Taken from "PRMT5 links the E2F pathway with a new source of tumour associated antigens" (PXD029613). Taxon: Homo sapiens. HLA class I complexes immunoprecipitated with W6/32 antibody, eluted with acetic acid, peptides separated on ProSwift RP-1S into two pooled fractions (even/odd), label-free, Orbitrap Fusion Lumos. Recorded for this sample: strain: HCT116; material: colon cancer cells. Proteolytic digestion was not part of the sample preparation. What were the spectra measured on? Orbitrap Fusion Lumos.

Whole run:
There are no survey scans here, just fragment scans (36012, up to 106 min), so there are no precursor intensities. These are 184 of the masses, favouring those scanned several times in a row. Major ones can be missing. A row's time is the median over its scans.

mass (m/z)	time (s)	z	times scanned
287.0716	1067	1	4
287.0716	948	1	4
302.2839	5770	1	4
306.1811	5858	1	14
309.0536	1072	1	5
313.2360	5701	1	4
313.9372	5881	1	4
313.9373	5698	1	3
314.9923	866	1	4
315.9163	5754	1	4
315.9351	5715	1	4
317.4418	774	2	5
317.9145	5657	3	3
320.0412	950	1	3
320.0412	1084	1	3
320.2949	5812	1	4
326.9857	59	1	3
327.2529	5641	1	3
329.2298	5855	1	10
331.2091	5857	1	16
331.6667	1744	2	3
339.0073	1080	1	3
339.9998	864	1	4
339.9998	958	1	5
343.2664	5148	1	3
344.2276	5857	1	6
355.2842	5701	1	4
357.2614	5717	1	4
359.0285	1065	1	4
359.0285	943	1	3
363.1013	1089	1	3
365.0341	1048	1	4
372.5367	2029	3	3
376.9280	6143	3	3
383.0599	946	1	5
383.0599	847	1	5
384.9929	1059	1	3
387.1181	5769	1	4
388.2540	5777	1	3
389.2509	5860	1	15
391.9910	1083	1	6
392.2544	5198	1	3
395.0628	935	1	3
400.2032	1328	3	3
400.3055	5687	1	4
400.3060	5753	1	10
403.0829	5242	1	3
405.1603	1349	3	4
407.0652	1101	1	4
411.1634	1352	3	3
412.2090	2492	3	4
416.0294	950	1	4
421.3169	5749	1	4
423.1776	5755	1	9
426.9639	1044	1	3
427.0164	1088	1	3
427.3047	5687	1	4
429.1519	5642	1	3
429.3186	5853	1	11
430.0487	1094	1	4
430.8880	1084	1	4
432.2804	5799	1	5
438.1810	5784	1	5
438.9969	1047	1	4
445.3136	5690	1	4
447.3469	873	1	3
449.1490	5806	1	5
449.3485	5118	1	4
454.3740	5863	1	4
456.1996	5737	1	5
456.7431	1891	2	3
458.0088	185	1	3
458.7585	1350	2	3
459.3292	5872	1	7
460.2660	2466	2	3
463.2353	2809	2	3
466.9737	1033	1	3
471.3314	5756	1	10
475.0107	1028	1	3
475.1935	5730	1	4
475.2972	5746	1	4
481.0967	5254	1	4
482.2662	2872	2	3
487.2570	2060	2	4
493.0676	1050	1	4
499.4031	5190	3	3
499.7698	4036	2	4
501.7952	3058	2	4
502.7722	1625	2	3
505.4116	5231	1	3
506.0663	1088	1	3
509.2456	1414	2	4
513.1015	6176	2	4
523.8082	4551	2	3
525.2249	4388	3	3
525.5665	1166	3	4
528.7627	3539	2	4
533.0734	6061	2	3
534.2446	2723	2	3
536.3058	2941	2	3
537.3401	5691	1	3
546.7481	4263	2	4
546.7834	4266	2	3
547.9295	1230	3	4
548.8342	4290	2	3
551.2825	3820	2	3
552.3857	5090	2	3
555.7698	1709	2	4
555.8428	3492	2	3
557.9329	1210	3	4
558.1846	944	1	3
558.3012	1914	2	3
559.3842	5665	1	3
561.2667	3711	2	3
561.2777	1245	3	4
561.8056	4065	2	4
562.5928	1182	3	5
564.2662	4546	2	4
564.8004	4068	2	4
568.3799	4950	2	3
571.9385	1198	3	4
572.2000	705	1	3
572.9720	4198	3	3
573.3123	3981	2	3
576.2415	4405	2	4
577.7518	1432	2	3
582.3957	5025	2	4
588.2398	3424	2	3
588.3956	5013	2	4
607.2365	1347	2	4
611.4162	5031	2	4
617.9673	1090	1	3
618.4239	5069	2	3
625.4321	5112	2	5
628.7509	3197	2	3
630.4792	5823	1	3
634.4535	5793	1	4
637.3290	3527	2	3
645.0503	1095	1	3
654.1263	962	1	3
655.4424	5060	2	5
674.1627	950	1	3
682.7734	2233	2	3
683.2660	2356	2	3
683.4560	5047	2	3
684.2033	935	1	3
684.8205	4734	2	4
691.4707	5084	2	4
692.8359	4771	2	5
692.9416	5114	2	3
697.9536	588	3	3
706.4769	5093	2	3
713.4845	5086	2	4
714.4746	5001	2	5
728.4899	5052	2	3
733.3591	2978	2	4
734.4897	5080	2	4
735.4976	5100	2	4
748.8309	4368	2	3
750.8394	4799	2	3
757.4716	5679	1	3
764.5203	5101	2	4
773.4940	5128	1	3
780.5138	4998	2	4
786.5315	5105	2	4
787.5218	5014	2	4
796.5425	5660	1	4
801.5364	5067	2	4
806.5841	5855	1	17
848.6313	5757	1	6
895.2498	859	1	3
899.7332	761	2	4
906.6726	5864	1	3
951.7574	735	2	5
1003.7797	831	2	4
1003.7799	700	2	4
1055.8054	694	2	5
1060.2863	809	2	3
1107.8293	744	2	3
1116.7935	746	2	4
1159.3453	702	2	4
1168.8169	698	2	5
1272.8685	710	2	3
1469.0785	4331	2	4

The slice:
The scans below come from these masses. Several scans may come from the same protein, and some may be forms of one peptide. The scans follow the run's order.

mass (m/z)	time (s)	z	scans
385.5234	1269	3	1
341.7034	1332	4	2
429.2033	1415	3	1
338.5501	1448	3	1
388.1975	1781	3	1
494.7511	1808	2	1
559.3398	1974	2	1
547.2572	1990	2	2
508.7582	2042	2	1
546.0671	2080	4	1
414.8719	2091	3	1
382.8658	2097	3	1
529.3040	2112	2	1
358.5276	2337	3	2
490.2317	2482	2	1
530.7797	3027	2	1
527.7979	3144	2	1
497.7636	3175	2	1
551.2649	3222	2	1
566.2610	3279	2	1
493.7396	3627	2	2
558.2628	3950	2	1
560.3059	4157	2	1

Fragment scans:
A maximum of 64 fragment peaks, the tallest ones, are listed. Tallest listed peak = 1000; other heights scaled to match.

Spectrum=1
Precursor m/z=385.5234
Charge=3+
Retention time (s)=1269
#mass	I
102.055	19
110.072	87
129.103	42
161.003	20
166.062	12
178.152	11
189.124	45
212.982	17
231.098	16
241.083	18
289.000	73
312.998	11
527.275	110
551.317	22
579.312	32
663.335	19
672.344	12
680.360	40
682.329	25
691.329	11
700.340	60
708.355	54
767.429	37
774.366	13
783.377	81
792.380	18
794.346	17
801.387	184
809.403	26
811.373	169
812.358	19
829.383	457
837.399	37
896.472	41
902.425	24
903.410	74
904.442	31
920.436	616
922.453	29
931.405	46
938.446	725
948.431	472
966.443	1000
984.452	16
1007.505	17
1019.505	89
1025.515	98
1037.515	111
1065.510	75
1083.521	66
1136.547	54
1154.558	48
Plausible peptides:
1) EEERREHVA (almost certain)
Source protein: Septin-7 (SEPTIN7, Q16181)
What each peak is: 189.124: y2, 767.429: y6, 896.472: y7, 1025.515: y8, 700.340: b5, 829.383: b6, 966.443: b7, 1065.510: b8, 1007.505: y8-H2O, 241.083: b2-H2O, 682.329: b5-H2O, 811.373: b6-H2O, 812.358: b6-NH3, 948.431: b7-H2O, 102.055: a1, 231.098: a2, 672.344: a5, 801.387: a6, 938.446: a7, 1037.515: a8, 1154.558: parent, 579.312: internal RREH, 110.072: H immonium

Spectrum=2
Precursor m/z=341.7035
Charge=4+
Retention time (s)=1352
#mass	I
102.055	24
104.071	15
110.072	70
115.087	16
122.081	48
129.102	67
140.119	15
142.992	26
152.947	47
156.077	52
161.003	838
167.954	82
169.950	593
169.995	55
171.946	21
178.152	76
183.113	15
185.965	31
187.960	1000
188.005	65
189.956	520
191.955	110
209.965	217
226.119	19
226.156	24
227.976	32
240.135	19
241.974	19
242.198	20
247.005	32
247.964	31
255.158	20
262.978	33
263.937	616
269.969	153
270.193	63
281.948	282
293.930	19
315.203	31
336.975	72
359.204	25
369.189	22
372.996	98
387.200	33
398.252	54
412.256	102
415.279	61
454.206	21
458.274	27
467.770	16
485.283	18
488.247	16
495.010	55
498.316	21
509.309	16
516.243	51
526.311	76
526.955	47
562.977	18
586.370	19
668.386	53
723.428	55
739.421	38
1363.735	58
Plausible peptides:
1) RIAGQVAAANKKH (highly likely)
Source protein: Small ribosomal subunit protein eS19 (RPS19, P39019)
What each peak is: 156.077: y1, 668.386: y6, 739.421: y7, 270.193: b2, 398.252: b4, 526.311: b5, 467.770: b10-H2O 2+, 242.198: a2, 498.316: a5, 110.072: H immonium

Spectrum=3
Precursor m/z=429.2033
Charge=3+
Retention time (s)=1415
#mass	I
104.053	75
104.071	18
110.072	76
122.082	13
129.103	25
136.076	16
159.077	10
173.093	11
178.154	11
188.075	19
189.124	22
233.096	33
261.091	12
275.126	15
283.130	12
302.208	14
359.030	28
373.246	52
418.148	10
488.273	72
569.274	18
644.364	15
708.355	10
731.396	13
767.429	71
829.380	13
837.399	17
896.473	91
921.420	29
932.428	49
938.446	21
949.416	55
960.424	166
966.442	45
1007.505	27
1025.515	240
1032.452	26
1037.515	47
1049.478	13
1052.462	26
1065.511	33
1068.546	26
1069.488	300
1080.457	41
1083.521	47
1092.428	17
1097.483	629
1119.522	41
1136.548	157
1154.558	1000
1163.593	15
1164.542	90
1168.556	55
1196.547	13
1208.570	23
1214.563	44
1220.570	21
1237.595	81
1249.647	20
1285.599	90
Against scan 1, this peptide measures about 131.04 Da heavier. The peaks in common include that scan's y2, y6, y7 and y8. Moved by the same mass: scan 1's b6 to 960.424 (b7 here), b7 to 1097.483 (b8 here), b8 to 1196.547 (b9 here).
Plausible peptides:
1) MEEERREHVA (almost certain)
Source protein: Septin-7 (SEPTIN7, Q16181)
What each peak is: 189.124: y2, 767.429: y6, 896.473: y7, 1025.515: y8, 1154.558: y9, 261.091: b2, 960.424: b7, 1097.483: b8, 1196.547: b9, 1007.505: y8-H2O, 1136.548: y9-H2O, 569.274: y9-NH3 2+, 1080.457: b8-NH3, 233.096: a2, 932.428: a7, 1069.488: a8, 1168.556: a9, 1285.599: parent, 104.053: M immonium, 110.072: H immonium

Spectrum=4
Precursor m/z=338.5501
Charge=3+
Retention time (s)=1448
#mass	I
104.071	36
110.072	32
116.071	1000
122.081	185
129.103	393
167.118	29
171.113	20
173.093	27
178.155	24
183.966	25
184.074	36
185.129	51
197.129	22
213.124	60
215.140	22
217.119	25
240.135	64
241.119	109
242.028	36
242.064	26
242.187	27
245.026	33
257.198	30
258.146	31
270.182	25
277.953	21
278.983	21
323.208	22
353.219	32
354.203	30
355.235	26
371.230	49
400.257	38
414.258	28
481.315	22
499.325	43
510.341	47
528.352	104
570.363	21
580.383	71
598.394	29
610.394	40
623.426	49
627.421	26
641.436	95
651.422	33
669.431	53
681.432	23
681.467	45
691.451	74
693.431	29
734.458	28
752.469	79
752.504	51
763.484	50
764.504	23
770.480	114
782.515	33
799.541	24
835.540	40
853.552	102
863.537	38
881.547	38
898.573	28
Plausible peptides:
1) KEIKKVATP (almost certain)
Source protein: Histone H1.0 (H1-0, P07305)
What each peak is: 116.071: y1, 217.119: y2, 258.146: b2, 371.230: b3, 499.325: b4, 627.421: b5, 898.573: b8, 240.135: b2-H2O, 241.119: b2-NH3, 353.219: b3-H2O, 354.203: b3-NH3, 481.315: b4-H2O, 610.394: b5-NH3, 355.235: b6-NH3 2+, 881.547: b8-NH3, 400.257: internal KVAT

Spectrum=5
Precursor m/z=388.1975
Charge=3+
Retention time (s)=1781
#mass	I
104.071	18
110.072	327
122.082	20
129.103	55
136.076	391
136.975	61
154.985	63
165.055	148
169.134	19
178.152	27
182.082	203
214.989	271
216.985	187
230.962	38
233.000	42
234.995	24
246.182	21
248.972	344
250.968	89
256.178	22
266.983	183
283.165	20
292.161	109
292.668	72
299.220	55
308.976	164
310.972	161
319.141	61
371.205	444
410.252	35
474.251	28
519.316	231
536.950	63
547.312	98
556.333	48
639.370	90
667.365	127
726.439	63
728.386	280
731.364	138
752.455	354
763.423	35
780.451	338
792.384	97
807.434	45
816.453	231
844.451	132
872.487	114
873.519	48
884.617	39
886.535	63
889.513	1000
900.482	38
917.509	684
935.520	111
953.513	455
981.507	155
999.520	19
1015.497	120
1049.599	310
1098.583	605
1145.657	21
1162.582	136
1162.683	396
Plausible peptides:
1) RVDGRM[+15.9949]LHY (almost certain)
Source protein: Liprin-beta-1 (PPFIBP1, Q86W92)
What each peak is: 182.082: y1, 319.141: y2, 792.384: y6, 256.178: b2, 371.205: b3, 292.668: b5 2+, 731.364: b6, 844.451: b7, 981.507: b8, 728.386: y6-CH4SO, 667.365: b6-CH4SO, 780.451: b7-CH4SO, 917.509: b8-CH4SO, 816.453: a7, 953.513: a8, 1162.582: parent, 110.072: H immonium, 136.076: Y immonium

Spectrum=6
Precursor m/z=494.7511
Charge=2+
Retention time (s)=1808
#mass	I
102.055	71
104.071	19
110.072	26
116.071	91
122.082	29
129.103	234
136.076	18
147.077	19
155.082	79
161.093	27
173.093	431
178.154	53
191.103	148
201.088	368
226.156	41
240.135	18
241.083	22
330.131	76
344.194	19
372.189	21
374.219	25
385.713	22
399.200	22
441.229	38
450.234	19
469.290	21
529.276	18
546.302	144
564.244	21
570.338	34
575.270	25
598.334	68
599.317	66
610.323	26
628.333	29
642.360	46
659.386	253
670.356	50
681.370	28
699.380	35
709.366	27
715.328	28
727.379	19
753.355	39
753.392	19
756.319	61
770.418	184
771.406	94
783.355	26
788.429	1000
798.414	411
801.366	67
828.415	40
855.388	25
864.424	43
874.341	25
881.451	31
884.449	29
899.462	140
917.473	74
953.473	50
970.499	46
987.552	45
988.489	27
Plausible peptides:
1) AEEEQKIAA (almost certain)
Source protein: Uncharacterized protein C1orf21 (C1orf21, Q9H246)
What each peak is: 161.093: y2, 659.386: y6, 788.429: y7, 917.473: y8, 201.088: b2, 330.131: b3, 715.328: b6, 828.415: b7, 899.462: b8, 450.234: b8 2+, 642.360: y6-NH3, 770.418: y7-H2O, 771.406: y7-NH3, 385.713: y7-H2O 2+, 881.451: b8-H2O, 441.229: b8-H2O 2+, 173.093: a2, 102.055: E immonium
Probable co-eluting peptide: AEELRAQTA [z=2] - 191.103: y2, 546.302: y5, 599.317: b5, 670.356: b6, 798.414: b7

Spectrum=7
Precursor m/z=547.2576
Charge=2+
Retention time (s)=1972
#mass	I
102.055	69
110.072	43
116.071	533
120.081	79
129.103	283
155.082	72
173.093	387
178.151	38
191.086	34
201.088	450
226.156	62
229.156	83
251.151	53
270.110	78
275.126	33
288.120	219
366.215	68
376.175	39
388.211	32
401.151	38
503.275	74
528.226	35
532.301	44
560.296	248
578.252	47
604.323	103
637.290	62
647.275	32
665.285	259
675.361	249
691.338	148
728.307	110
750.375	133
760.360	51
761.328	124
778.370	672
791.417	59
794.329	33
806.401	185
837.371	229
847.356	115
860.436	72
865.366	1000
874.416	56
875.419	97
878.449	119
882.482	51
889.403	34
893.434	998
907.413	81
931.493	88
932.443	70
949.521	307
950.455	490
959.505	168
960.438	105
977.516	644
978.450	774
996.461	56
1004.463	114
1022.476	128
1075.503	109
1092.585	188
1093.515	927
Plausible peptides:
1) AESMATHHLP (almost certain)
Source protein: MAP3K12-binding inhibitory protein 1 (MBIP, Q9NS73)
What each peak is: 116.071: y1, 229.156: y2, 366.215: y3, 503.275: y4, 604.323: y5, 675.361: y6, 806.401: y7, 893.434: y8, 1022.476: y9, 201.088: b2, 288.120: b3, 728.307: b7, 865.366: b8, 978.450: b9, 875.419: y8-H2O, 1004.463: y9-H2O, 270.110: b3-H2O, 401.151: b4-H2O, 847.356: b8-H2O, 960.438: b9-H2O, 173.093: a2, 837.371: a8, 950.455: a9, 1093.515: parent, 251.151: internal HL, 275.126: internal HH, 376.175: internal THH, 388.211: internal HHL, 102.055: E immonium, 110.072: H immonium

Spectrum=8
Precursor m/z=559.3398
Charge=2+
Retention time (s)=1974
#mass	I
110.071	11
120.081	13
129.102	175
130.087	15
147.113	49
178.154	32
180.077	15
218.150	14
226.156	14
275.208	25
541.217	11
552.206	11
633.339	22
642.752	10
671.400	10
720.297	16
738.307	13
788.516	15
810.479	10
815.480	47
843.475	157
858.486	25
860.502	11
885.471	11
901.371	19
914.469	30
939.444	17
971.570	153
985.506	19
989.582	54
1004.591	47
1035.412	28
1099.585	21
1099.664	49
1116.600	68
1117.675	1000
Plausible peptides:
1) ITDRFPLKK (almost certain)
Source protein: Rho guanine nucleotide exchange factor 12 (ARHGEF12, Q9NZN5)
What each peak is: 147.113: y1, 275.208: y2, 788.516: y6, 1004.591: y8, 633.339: b5, 843.475: b7, 971.570: b8, 129.102: y1-H2O, 130.087: y1-NH3, 815.480: a7, 1117.675: parent, 120.081: F immonium

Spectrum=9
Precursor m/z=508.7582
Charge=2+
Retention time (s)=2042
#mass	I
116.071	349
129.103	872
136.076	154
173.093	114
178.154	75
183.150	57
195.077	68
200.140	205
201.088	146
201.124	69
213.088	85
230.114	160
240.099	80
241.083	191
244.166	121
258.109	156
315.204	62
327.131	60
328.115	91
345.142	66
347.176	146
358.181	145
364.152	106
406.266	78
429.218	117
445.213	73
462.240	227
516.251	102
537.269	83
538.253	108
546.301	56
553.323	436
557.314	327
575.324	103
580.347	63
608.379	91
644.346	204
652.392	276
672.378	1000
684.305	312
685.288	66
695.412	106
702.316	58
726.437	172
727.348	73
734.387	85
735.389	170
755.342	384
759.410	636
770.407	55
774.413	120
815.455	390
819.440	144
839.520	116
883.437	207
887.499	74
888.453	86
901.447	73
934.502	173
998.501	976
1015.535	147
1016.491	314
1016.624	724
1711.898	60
Plausible peptides:
1) QESPIM[+15.9949]AKP (almost certain)
Source protein: ADP-ribosylation factor GTPase-activating protein 3 (ARFGAP3, Q9NP61)
What each peak is: 116.071: y1, 244.166: y2, 315.204: y3, 462.240: y4, 575.324: y5, 672.378: y6, 759.410: y7, 888.453: y8, 258.109: b2, 345.142: b3, 702.316: b6, 901.447: b8, 445.213: y4-NH3, 608.379: y6-CH4SO, 695.412: y7-CH4SO, 240.099: b2-H2O, 241.083: b2-NH3, 327.131: b3-H2O, 328.115: b3-NH3, 537.269: b5-H2O, 538.253: b5-NH3, 684.305: b6-H2O, 685.288: b6-NH3, 755.342: b7-H2O, 883.437: b8-H2O, 230.114: a2, 347.176: internal M[+15.9949]AK, 358.181: internal PIM[+15.9949], 429.218: internal PIM[+15.9949]A, 557.314: internal PIM[+15.9949]AK

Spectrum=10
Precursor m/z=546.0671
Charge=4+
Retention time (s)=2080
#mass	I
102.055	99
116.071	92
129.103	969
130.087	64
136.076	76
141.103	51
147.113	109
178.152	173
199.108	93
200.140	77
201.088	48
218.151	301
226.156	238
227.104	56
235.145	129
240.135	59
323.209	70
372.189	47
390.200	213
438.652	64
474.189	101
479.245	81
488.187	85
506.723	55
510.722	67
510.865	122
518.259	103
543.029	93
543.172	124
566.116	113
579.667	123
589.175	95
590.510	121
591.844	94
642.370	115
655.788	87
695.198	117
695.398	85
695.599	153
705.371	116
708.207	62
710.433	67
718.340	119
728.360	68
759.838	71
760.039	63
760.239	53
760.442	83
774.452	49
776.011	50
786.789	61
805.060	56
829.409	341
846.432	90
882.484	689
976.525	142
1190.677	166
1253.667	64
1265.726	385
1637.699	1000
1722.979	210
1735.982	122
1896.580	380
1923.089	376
Plausible peptides: no confident match

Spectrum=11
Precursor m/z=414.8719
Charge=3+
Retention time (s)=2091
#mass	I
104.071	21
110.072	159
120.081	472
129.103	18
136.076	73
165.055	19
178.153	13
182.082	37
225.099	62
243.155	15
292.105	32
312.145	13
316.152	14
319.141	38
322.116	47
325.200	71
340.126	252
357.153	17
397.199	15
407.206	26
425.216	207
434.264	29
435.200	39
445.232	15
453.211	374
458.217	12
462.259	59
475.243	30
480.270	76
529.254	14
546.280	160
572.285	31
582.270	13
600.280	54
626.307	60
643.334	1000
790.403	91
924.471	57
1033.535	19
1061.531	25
Plausible peptides:
1) HSDIFPARHY (almost certain)
Source protein: 5'-nucleotidase domain-containing protein 1 (NT5DC1, Q5TFE4)
What each peak is: 182.082: y1, 319.141: y2, 475.243: y3, 546.280: y4, 643.334: y5, 790.403: y6, 225.099: b2, 340.126: b3, 453.211: b4, 600.280: b5, 924.471: b8, 1061.531: b9, 458.217: y3-NH3, 529.254: y4-NH3, 626.307: y5-NH3, 322.116: b3-H2O, 435.200: b4-H2O, 582.270: b5-H2O, 425.216: a4, 572.285: a5, 1033.535: a9, 316.152: internal SDI, 325.200: internal PAR, 462.259: internal PARH, 110.072: H immonium, 120.081: F immonium, 136.076: Y immonium

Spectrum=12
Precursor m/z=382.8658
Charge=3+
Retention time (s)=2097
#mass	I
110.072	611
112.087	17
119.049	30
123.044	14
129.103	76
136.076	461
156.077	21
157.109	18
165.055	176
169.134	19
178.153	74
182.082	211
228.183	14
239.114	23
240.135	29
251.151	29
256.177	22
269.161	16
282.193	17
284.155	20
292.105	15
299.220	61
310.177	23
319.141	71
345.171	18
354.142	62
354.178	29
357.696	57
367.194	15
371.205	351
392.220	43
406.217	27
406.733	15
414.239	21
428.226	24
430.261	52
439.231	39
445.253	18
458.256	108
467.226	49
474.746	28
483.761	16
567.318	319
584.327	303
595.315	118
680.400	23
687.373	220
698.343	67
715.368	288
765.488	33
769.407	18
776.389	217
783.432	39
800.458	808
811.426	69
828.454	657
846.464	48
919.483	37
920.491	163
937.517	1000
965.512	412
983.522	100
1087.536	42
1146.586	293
Compared with scan 5, this peptide measures about 16.00 Da lighter. Recurring here: scan 5's b2, b3, y1 and y2. Moved by the same mass: that scan's b6 to 715.368, b7 to 828.454, b8 to 965.512, y6 to 776.389.
Plausible peptides:
1) RVDGRMLHY (almost certain)
Source protein: Liprin-beta-1 (PPFIBP1, Q86W92)
What each peak is: 182.082: y1, 319.141: y2, 776.389: y6, 256.177: b2, 371.205: b3, 428.226: b4, 584.327: b5, 715.368: b6, 828.454: b7, 965.512: b8, 354.178: b3-NH3, 284.155: b5-NH3 2+, 698.343: b6-NH3, 811.426: b7-NH3, 406.217: b7-NH3 2+, 474.746: b8-NH3 2+, 228.183: a2, 687.373: a6, 800.458: a7, 937.517: a8, 1146.586: parent, 251.151: internal LH, 345.171: internal GRM, 458.256: internal GRML, 110.072: H immonium, 112.087: R-NH3 immonium, 136.076: Y immonium

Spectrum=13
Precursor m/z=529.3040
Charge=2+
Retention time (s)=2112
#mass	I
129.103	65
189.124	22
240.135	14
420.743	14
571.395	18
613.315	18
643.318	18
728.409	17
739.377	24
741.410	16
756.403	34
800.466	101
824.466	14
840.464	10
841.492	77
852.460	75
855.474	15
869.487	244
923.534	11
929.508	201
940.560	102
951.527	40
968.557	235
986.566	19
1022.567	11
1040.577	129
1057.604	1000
Plausible peptides:
1) KENDRILVA (almost certain)
Source protein: GTP-binding protein 10 (GTPBP10, A4D1E9)
What each peak is: 189.124: y2, 571.395: y5, 800.466: y7, 929.508: y8, 643.318: b5, 756.403: b6, 869.487: b7, 968.557: b8, 240.135: b2-H2O, 739.377: b6-NH3, 852.460: b7-NH3, 951.527: b8-NH3, 728.409: a6, 841.492: a7, 940.560: a8, 1057.604: parent

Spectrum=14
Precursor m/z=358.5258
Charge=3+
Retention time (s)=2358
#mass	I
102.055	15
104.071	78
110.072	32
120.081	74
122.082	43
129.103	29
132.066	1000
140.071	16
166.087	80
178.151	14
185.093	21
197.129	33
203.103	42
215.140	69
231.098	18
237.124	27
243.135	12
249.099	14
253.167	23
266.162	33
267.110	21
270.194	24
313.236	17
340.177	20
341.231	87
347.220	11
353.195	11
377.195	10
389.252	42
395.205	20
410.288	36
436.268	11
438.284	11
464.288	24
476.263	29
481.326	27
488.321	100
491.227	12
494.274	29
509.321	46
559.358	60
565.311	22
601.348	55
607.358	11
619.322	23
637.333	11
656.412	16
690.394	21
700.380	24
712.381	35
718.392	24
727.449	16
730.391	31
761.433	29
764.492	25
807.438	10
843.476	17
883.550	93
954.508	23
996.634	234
Plausible peptides:
1) TEIEHKVAF (almost certain)
Source protein: Nesprin-2 (SYNE2, Q8WXH0)
What each peak is: 166.087: y1, 237.124: y2, 464.288: y4, 601.348: y5, 730.391: y6, 843.476: y7, 231.098: b2, 712.381: y6-H2O, 954.508: y8-H2O, 203.103: a2, 102.055: E immonium, 110.072: H immonium, 120.081: F immonium

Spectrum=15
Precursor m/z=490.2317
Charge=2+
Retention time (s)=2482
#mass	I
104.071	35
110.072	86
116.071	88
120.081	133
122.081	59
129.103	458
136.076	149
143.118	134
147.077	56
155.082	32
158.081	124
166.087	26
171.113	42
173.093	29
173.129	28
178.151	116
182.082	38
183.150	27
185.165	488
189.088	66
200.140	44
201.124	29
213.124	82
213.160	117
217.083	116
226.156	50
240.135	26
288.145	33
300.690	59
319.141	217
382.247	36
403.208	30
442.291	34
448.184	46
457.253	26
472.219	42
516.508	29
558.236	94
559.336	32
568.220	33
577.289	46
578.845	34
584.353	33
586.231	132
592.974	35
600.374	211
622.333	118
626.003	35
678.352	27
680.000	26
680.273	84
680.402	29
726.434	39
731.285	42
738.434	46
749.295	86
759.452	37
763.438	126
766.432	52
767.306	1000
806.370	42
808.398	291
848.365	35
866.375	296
Plausible peptides:
1) IVSTMEHY (almost certain)
Source protein: CST complex subunit STN1 (STN1, Q9H668)
What each peak is: 182.082: y1, 319.141: y2, 448.184: y3, 680.273: y5, 767.306: y6, 866.375: y7, 213.160: b2, 749.295: y6-H2O, 848.365: y7-H2O, 185.165: a2, 189.088: internal ST, 110.072: H immonium, 136.076: Y immonium

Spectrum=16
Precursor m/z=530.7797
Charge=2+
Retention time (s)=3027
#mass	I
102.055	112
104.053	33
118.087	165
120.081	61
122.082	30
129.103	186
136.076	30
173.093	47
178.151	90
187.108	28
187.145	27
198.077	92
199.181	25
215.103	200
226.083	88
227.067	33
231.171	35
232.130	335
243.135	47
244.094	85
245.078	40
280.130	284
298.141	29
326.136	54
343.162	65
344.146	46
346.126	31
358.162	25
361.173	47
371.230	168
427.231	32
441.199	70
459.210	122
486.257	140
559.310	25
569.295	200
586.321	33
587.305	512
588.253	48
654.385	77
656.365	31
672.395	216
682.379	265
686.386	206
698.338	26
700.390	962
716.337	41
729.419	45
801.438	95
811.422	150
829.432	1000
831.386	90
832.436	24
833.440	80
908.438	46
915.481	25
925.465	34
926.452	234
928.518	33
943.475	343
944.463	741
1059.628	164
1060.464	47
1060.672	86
Plausible peptides:
1) ITDKELENV (almost certain)
Source protein: Phosphatidylinositol-3,5-bisphosphate 3-phosphatase MTMR4 (MTMR4, Q9NYA4)
What each peak is: 118.087: y1, 232.130: y2, 361.173: y3, 587.305: b5, 700.390: b6, 829.432: b7, 943.475: b8, 215.103: y2-NH3, 343.162: y3-H2O, 344.146: y3-NH3, 569.295: b5-H2O, 682.379: b6-H2O, 811.422: b7-H2O, 925.465: b8-H2O, 926.452: b8-NH3, 187.145: a2, 559.310: a5, 672.395: a6, 801.438: a7, 915.481: a8, 226.083: internal EN-H2O, 243.135: internal EL, 244.094: internal EN, 371.230: internal KEL, 486.257: internal DKEL, 102.055: E immonium

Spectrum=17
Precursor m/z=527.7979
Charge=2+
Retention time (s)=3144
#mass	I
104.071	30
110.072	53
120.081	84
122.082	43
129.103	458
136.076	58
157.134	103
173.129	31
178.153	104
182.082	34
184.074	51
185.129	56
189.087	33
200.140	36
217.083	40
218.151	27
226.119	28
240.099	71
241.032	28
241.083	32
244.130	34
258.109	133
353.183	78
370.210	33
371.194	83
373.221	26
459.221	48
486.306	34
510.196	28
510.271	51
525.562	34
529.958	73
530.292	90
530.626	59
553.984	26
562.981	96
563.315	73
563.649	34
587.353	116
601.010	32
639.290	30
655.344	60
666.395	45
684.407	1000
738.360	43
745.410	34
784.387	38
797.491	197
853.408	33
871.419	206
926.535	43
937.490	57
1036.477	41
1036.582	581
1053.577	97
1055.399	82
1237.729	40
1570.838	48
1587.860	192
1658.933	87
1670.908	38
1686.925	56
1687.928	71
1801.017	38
Plausible peptides:
1) QELPTIRTP (almost certain)
Source protein: Unconventional prefoldin RPB5 interactor 1 (URI1, O94763)
What each peak is: 373.221: y3, 486.306: y4, 587.353: y5, 684.407: y6, 797.491: y7, 926.535: y8, 258.109: b2, 371.194: b3, 666.395: y6-H2O, 240.099: b2-H2O, 241.083: b2-NH3, 353.183: b3-H2O
Probable co-eluting peptide: ALSEGDIHTL [z=2] - 185.129: b2, 370.210: y3, 655.344: y6, 784.387: y7, 871.419: y8

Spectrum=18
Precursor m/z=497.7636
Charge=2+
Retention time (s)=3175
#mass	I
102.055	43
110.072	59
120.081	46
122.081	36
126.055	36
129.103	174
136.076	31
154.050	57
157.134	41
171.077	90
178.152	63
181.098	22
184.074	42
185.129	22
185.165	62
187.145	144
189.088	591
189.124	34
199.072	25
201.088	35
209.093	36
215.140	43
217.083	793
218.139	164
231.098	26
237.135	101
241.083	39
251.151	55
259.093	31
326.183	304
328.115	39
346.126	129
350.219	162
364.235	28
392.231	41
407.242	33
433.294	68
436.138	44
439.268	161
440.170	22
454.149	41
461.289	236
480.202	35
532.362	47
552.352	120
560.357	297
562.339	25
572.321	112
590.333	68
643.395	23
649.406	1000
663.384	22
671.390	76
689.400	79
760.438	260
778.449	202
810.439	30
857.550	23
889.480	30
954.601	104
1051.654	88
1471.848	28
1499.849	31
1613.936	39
Plausible peptides:
1) SEEPLLHVA (almost certain)
Source protein: 3'-5' exoribonuclease HELZ2 (HELZ2, Q9BYK8)
What each peak is: 189.124: y2, 326.183: y3, 439.268: y4, 552.352: y5, 649.406: y6, 778.449: y7, 217.083: b2, 346.126: b3, 760.438: y7-H2O, 889.480: y8-H2O, 199.072: b2-H2O, 328.115: b3-H2O, 189.088: a2, 231.098: internal EE-CO, 237.135: internal HV, 241.083: internal EE-H2O, 251.151: internal LH, 259.093: internal EE, 350.219: internal LHV, 364.235: internal LLH, 461.289: internal PLLH, 560.357: internal PLLHV, 102.055: E immonium, 110.072: H immonium

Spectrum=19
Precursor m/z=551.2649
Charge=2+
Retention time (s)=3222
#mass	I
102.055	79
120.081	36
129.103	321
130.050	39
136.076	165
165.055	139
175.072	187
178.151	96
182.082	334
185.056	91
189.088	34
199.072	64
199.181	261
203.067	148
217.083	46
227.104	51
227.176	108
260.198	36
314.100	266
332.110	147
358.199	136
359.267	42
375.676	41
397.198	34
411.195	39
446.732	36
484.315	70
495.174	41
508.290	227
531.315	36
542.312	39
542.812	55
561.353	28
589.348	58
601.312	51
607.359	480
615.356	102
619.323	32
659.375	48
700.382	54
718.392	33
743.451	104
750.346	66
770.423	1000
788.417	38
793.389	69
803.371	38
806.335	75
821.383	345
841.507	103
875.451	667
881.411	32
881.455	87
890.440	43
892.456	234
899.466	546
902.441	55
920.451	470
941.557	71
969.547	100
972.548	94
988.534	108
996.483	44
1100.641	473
Plausible peptides:
1) DSEYVRAVY (almost certain)
Source protein: Cytochrome P450 4V2 (CYP4V2, Q6ZWL3)
What each peak is: 182.082: y1, 508.290: y4, 607.359: y5, 770.423: y6, 899.466: y7, 203.067: b2, 332.110: b3, 495.174: b4, 750.346: b6, 375.676: b6 2+, 821.383: b7, 411.195: b7 2+, 920.451: b8, 881.455: y7-H2O, 185.056: b2-H2O, 314.100: b3-H2O, 803.371: b7-H2O, 902.441: b8-H2O, 175.072: a2, 793.389: a7, 892.456: a8, 189.088: internal SE-CO, 199.072: internal SE-H2O, 217.083: internal SE, 102.055: E immonium, 136.076: Y immonium
Probable co-eluting peptide: KMLEKLPEL [z=2] - 358.199: y3, 743.451: b6, 841.507: y7, 969.547: b8, 972.548: y8

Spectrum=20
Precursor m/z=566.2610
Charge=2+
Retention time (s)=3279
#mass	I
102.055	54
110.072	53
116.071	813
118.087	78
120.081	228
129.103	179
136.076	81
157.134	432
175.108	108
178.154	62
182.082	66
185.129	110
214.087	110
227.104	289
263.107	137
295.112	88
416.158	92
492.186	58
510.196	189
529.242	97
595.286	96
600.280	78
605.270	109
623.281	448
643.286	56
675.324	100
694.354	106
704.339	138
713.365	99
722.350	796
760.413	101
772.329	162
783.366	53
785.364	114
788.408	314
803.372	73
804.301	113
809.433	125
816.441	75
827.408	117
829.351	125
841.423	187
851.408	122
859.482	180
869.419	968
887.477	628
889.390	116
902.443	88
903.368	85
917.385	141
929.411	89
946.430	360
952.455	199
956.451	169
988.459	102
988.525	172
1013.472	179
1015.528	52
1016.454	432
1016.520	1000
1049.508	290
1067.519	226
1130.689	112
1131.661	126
Plausible peptides:
1) EEHNIVFM[+15.9949]P (almost certain)
Source protein: Tuftelin-interacting protein 11 (TFIP11, Q9UBB9)
What each peak is: 116.071: y1, 263.107: y2, 510.196: b4, 623.281: b5, 722.350: b6, 869.419: b7, 1016.454: b8, 809.433: y7-CH4SO, 492.186: b4-H2O, 605.270: b5-H2O, 704.339: b6-H2O, 851.408: b7-H2O, 952.455: b8-CH4SO, 102.055: a1, 595.286: a5, 694.354: a6, 841.423: a7, 988.459: a8, 110.072: H immonium, 120.081: F immonium

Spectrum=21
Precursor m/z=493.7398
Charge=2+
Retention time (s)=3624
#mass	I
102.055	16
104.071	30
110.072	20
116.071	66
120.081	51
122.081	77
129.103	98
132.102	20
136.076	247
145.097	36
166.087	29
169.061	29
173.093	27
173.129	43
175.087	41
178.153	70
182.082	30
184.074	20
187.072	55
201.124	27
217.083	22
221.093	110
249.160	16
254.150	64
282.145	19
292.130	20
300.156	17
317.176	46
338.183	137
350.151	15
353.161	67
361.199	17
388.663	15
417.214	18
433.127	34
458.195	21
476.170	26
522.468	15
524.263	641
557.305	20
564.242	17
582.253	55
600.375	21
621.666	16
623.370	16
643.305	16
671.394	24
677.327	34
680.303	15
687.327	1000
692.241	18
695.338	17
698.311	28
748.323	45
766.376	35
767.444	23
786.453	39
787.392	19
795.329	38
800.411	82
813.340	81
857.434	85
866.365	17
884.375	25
Plausible peptides:
1) EGIYWRY (highly likely)
What each peak is: 182.082: y1, 338.183: y2, 524.263: y3, 687.327: y4, 800.411: y5, 857.434: y6, 187.072: b2, 300.156: b3, 169.061: b2-H2O, 282.145: b3-H2O, 787.392: b6-H2O, 102.055: a1, 350.151: internal YW, 136.076: Y immonium

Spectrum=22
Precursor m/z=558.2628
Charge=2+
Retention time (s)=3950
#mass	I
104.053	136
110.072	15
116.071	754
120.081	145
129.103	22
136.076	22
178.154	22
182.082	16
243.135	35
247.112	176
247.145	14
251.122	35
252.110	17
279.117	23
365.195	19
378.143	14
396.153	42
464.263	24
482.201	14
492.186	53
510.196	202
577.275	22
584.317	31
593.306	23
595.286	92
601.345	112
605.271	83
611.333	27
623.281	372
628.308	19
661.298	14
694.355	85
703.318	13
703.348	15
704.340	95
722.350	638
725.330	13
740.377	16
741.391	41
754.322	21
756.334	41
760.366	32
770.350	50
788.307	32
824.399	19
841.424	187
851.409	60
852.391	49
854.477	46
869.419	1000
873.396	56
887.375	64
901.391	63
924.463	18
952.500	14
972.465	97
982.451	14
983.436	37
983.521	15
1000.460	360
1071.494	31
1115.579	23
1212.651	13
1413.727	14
Relative to scan 20, the neutral mass is about 16.00 Da lighter. Recurring here: that scan's b4, b5, b6, b7 and y1. Shifted by that mass: that scan's b8 to 1000.460, y2 to 247.112.
Plausible peptides:
1) EEHNIVFMP (almost certain)
Source protein: Tuftelin-interacting protein 11 (TFIP11, Q9UBB9)
What each peak is: 116.071: y1, 247.112: y2, 396.153: b3, 510.196: b4, 623.281: b5, 722.350: b6, 869.419: b7, 1000.460: b8, 703.348: y6-NH3, 378.143: b3-H2O, 492.186: b4-H2O, 605.271: b5-H2O, 704.340: b6-H2O, 851.409: b7-H2O, 852.391: b7-NH3, 982.451: b8-H2O, 983.436: b8-NH3, 482.201: a4, 595.286: a5, 694.355: a6, 841.424: a7, 972.465: a8, 247.145: internal VF, 251.122: internal FM-CO, 252.110: internal HN, 279.117: internal FM, 365.195: internal HNI, 464.263: internal HNIV, 104.053: M immonium, 110.072: H immonium, 120.081: F immonium

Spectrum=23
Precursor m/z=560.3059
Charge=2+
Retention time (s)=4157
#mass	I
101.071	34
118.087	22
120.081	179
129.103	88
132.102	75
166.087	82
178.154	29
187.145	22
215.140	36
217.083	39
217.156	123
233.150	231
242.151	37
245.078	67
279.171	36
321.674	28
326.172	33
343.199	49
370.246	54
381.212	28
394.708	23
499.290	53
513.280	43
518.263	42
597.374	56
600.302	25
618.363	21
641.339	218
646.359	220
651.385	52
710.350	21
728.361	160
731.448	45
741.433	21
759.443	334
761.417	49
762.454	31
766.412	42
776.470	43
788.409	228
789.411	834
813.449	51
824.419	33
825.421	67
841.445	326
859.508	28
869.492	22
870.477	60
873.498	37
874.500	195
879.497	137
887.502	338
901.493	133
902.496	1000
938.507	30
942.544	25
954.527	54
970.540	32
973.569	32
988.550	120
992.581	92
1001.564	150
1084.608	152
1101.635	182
Plausible peptides:
1) DEINKQLIF (highly likely)
Source protein: Translin-associated protein X (TSNAX, Q99598)
What each peak is: 166.087: y1, 279.171: y2, 762.454: y6, 245.078: b2, 600.302: b5, 728.361: b6, 841.445: b7, 954.527: b8, 710.350: b6-H2O, 824.419: b7-NH3, 217.083: a2, 813.449: a7, 101.071: Q immonium, 120.081: F immonium
Probable co-eluting peptide: KLQEFLQTL [z=2] - 132.102: y1, 233.150: y2, 370.246: b3, 499.290: b4, 646.359: b5, 759.443: b6, 887.502: b7, 988.550: b8

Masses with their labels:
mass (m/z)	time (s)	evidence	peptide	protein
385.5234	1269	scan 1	EEERREHVA	SEPTIN7
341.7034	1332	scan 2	RIAGQVAAANKKH	RPS19
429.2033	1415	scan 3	MEEERREHVA	SEPTIN7
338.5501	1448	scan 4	KEIKKVATP	H1-0
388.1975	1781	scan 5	RVDGRM[+15.9949]LHY	PPFIBP1
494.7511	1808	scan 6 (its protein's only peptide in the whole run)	AEEEQKIAA	C1orf21 (rests on one peptide)
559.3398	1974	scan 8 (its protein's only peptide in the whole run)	ITDRFPLKK	ARHGEF12 (rests on one peptide)
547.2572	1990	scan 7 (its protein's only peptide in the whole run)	AESMATHHLP	MBIP (rests on one peptide)
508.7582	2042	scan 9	QESPIM[+15.9949]AKP	ARFGAP3
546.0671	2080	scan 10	not assigned	-
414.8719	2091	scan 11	HSDIFPARHY	NT5DC1
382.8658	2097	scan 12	RVDGRMLHY	PPFIBP1
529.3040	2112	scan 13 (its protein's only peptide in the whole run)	KENDRILVA	GTPBP10 (rests on one peptide)
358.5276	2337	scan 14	TEIEHKVAF	SYNE2
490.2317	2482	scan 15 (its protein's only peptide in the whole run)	IVSTMEHY	STN1 (rests on one peptide)
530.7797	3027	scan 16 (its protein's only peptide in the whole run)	ITDKELENV	MTMR4 (rests on one peptide)
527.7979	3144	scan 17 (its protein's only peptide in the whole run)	QELPTIRTP	URI1 (rests on one peptide)
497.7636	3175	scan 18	SEEPLLHVA	HELZ2
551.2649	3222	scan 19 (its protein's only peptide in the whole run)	DSEYVRAVY	CYP4V2 (rests on one peptide)
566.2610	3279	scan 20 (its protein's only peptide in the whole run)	EEHNIVFM[+15.9949]P	TFIP11 (rests on one peptide)
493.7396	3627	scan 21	EGIYWRY	-
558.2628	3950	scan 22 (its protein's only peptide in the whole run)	EEHNIVFMP	TFIP11 (rests on one peptide)
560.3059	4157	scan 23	DEINKQLIF	TSNAX

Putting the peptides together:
- Scans 1 and 3: 2 peptides of Septin-7 (SEPTIN7, Q16181). These scans cover residues 339-348 of its 437 residues.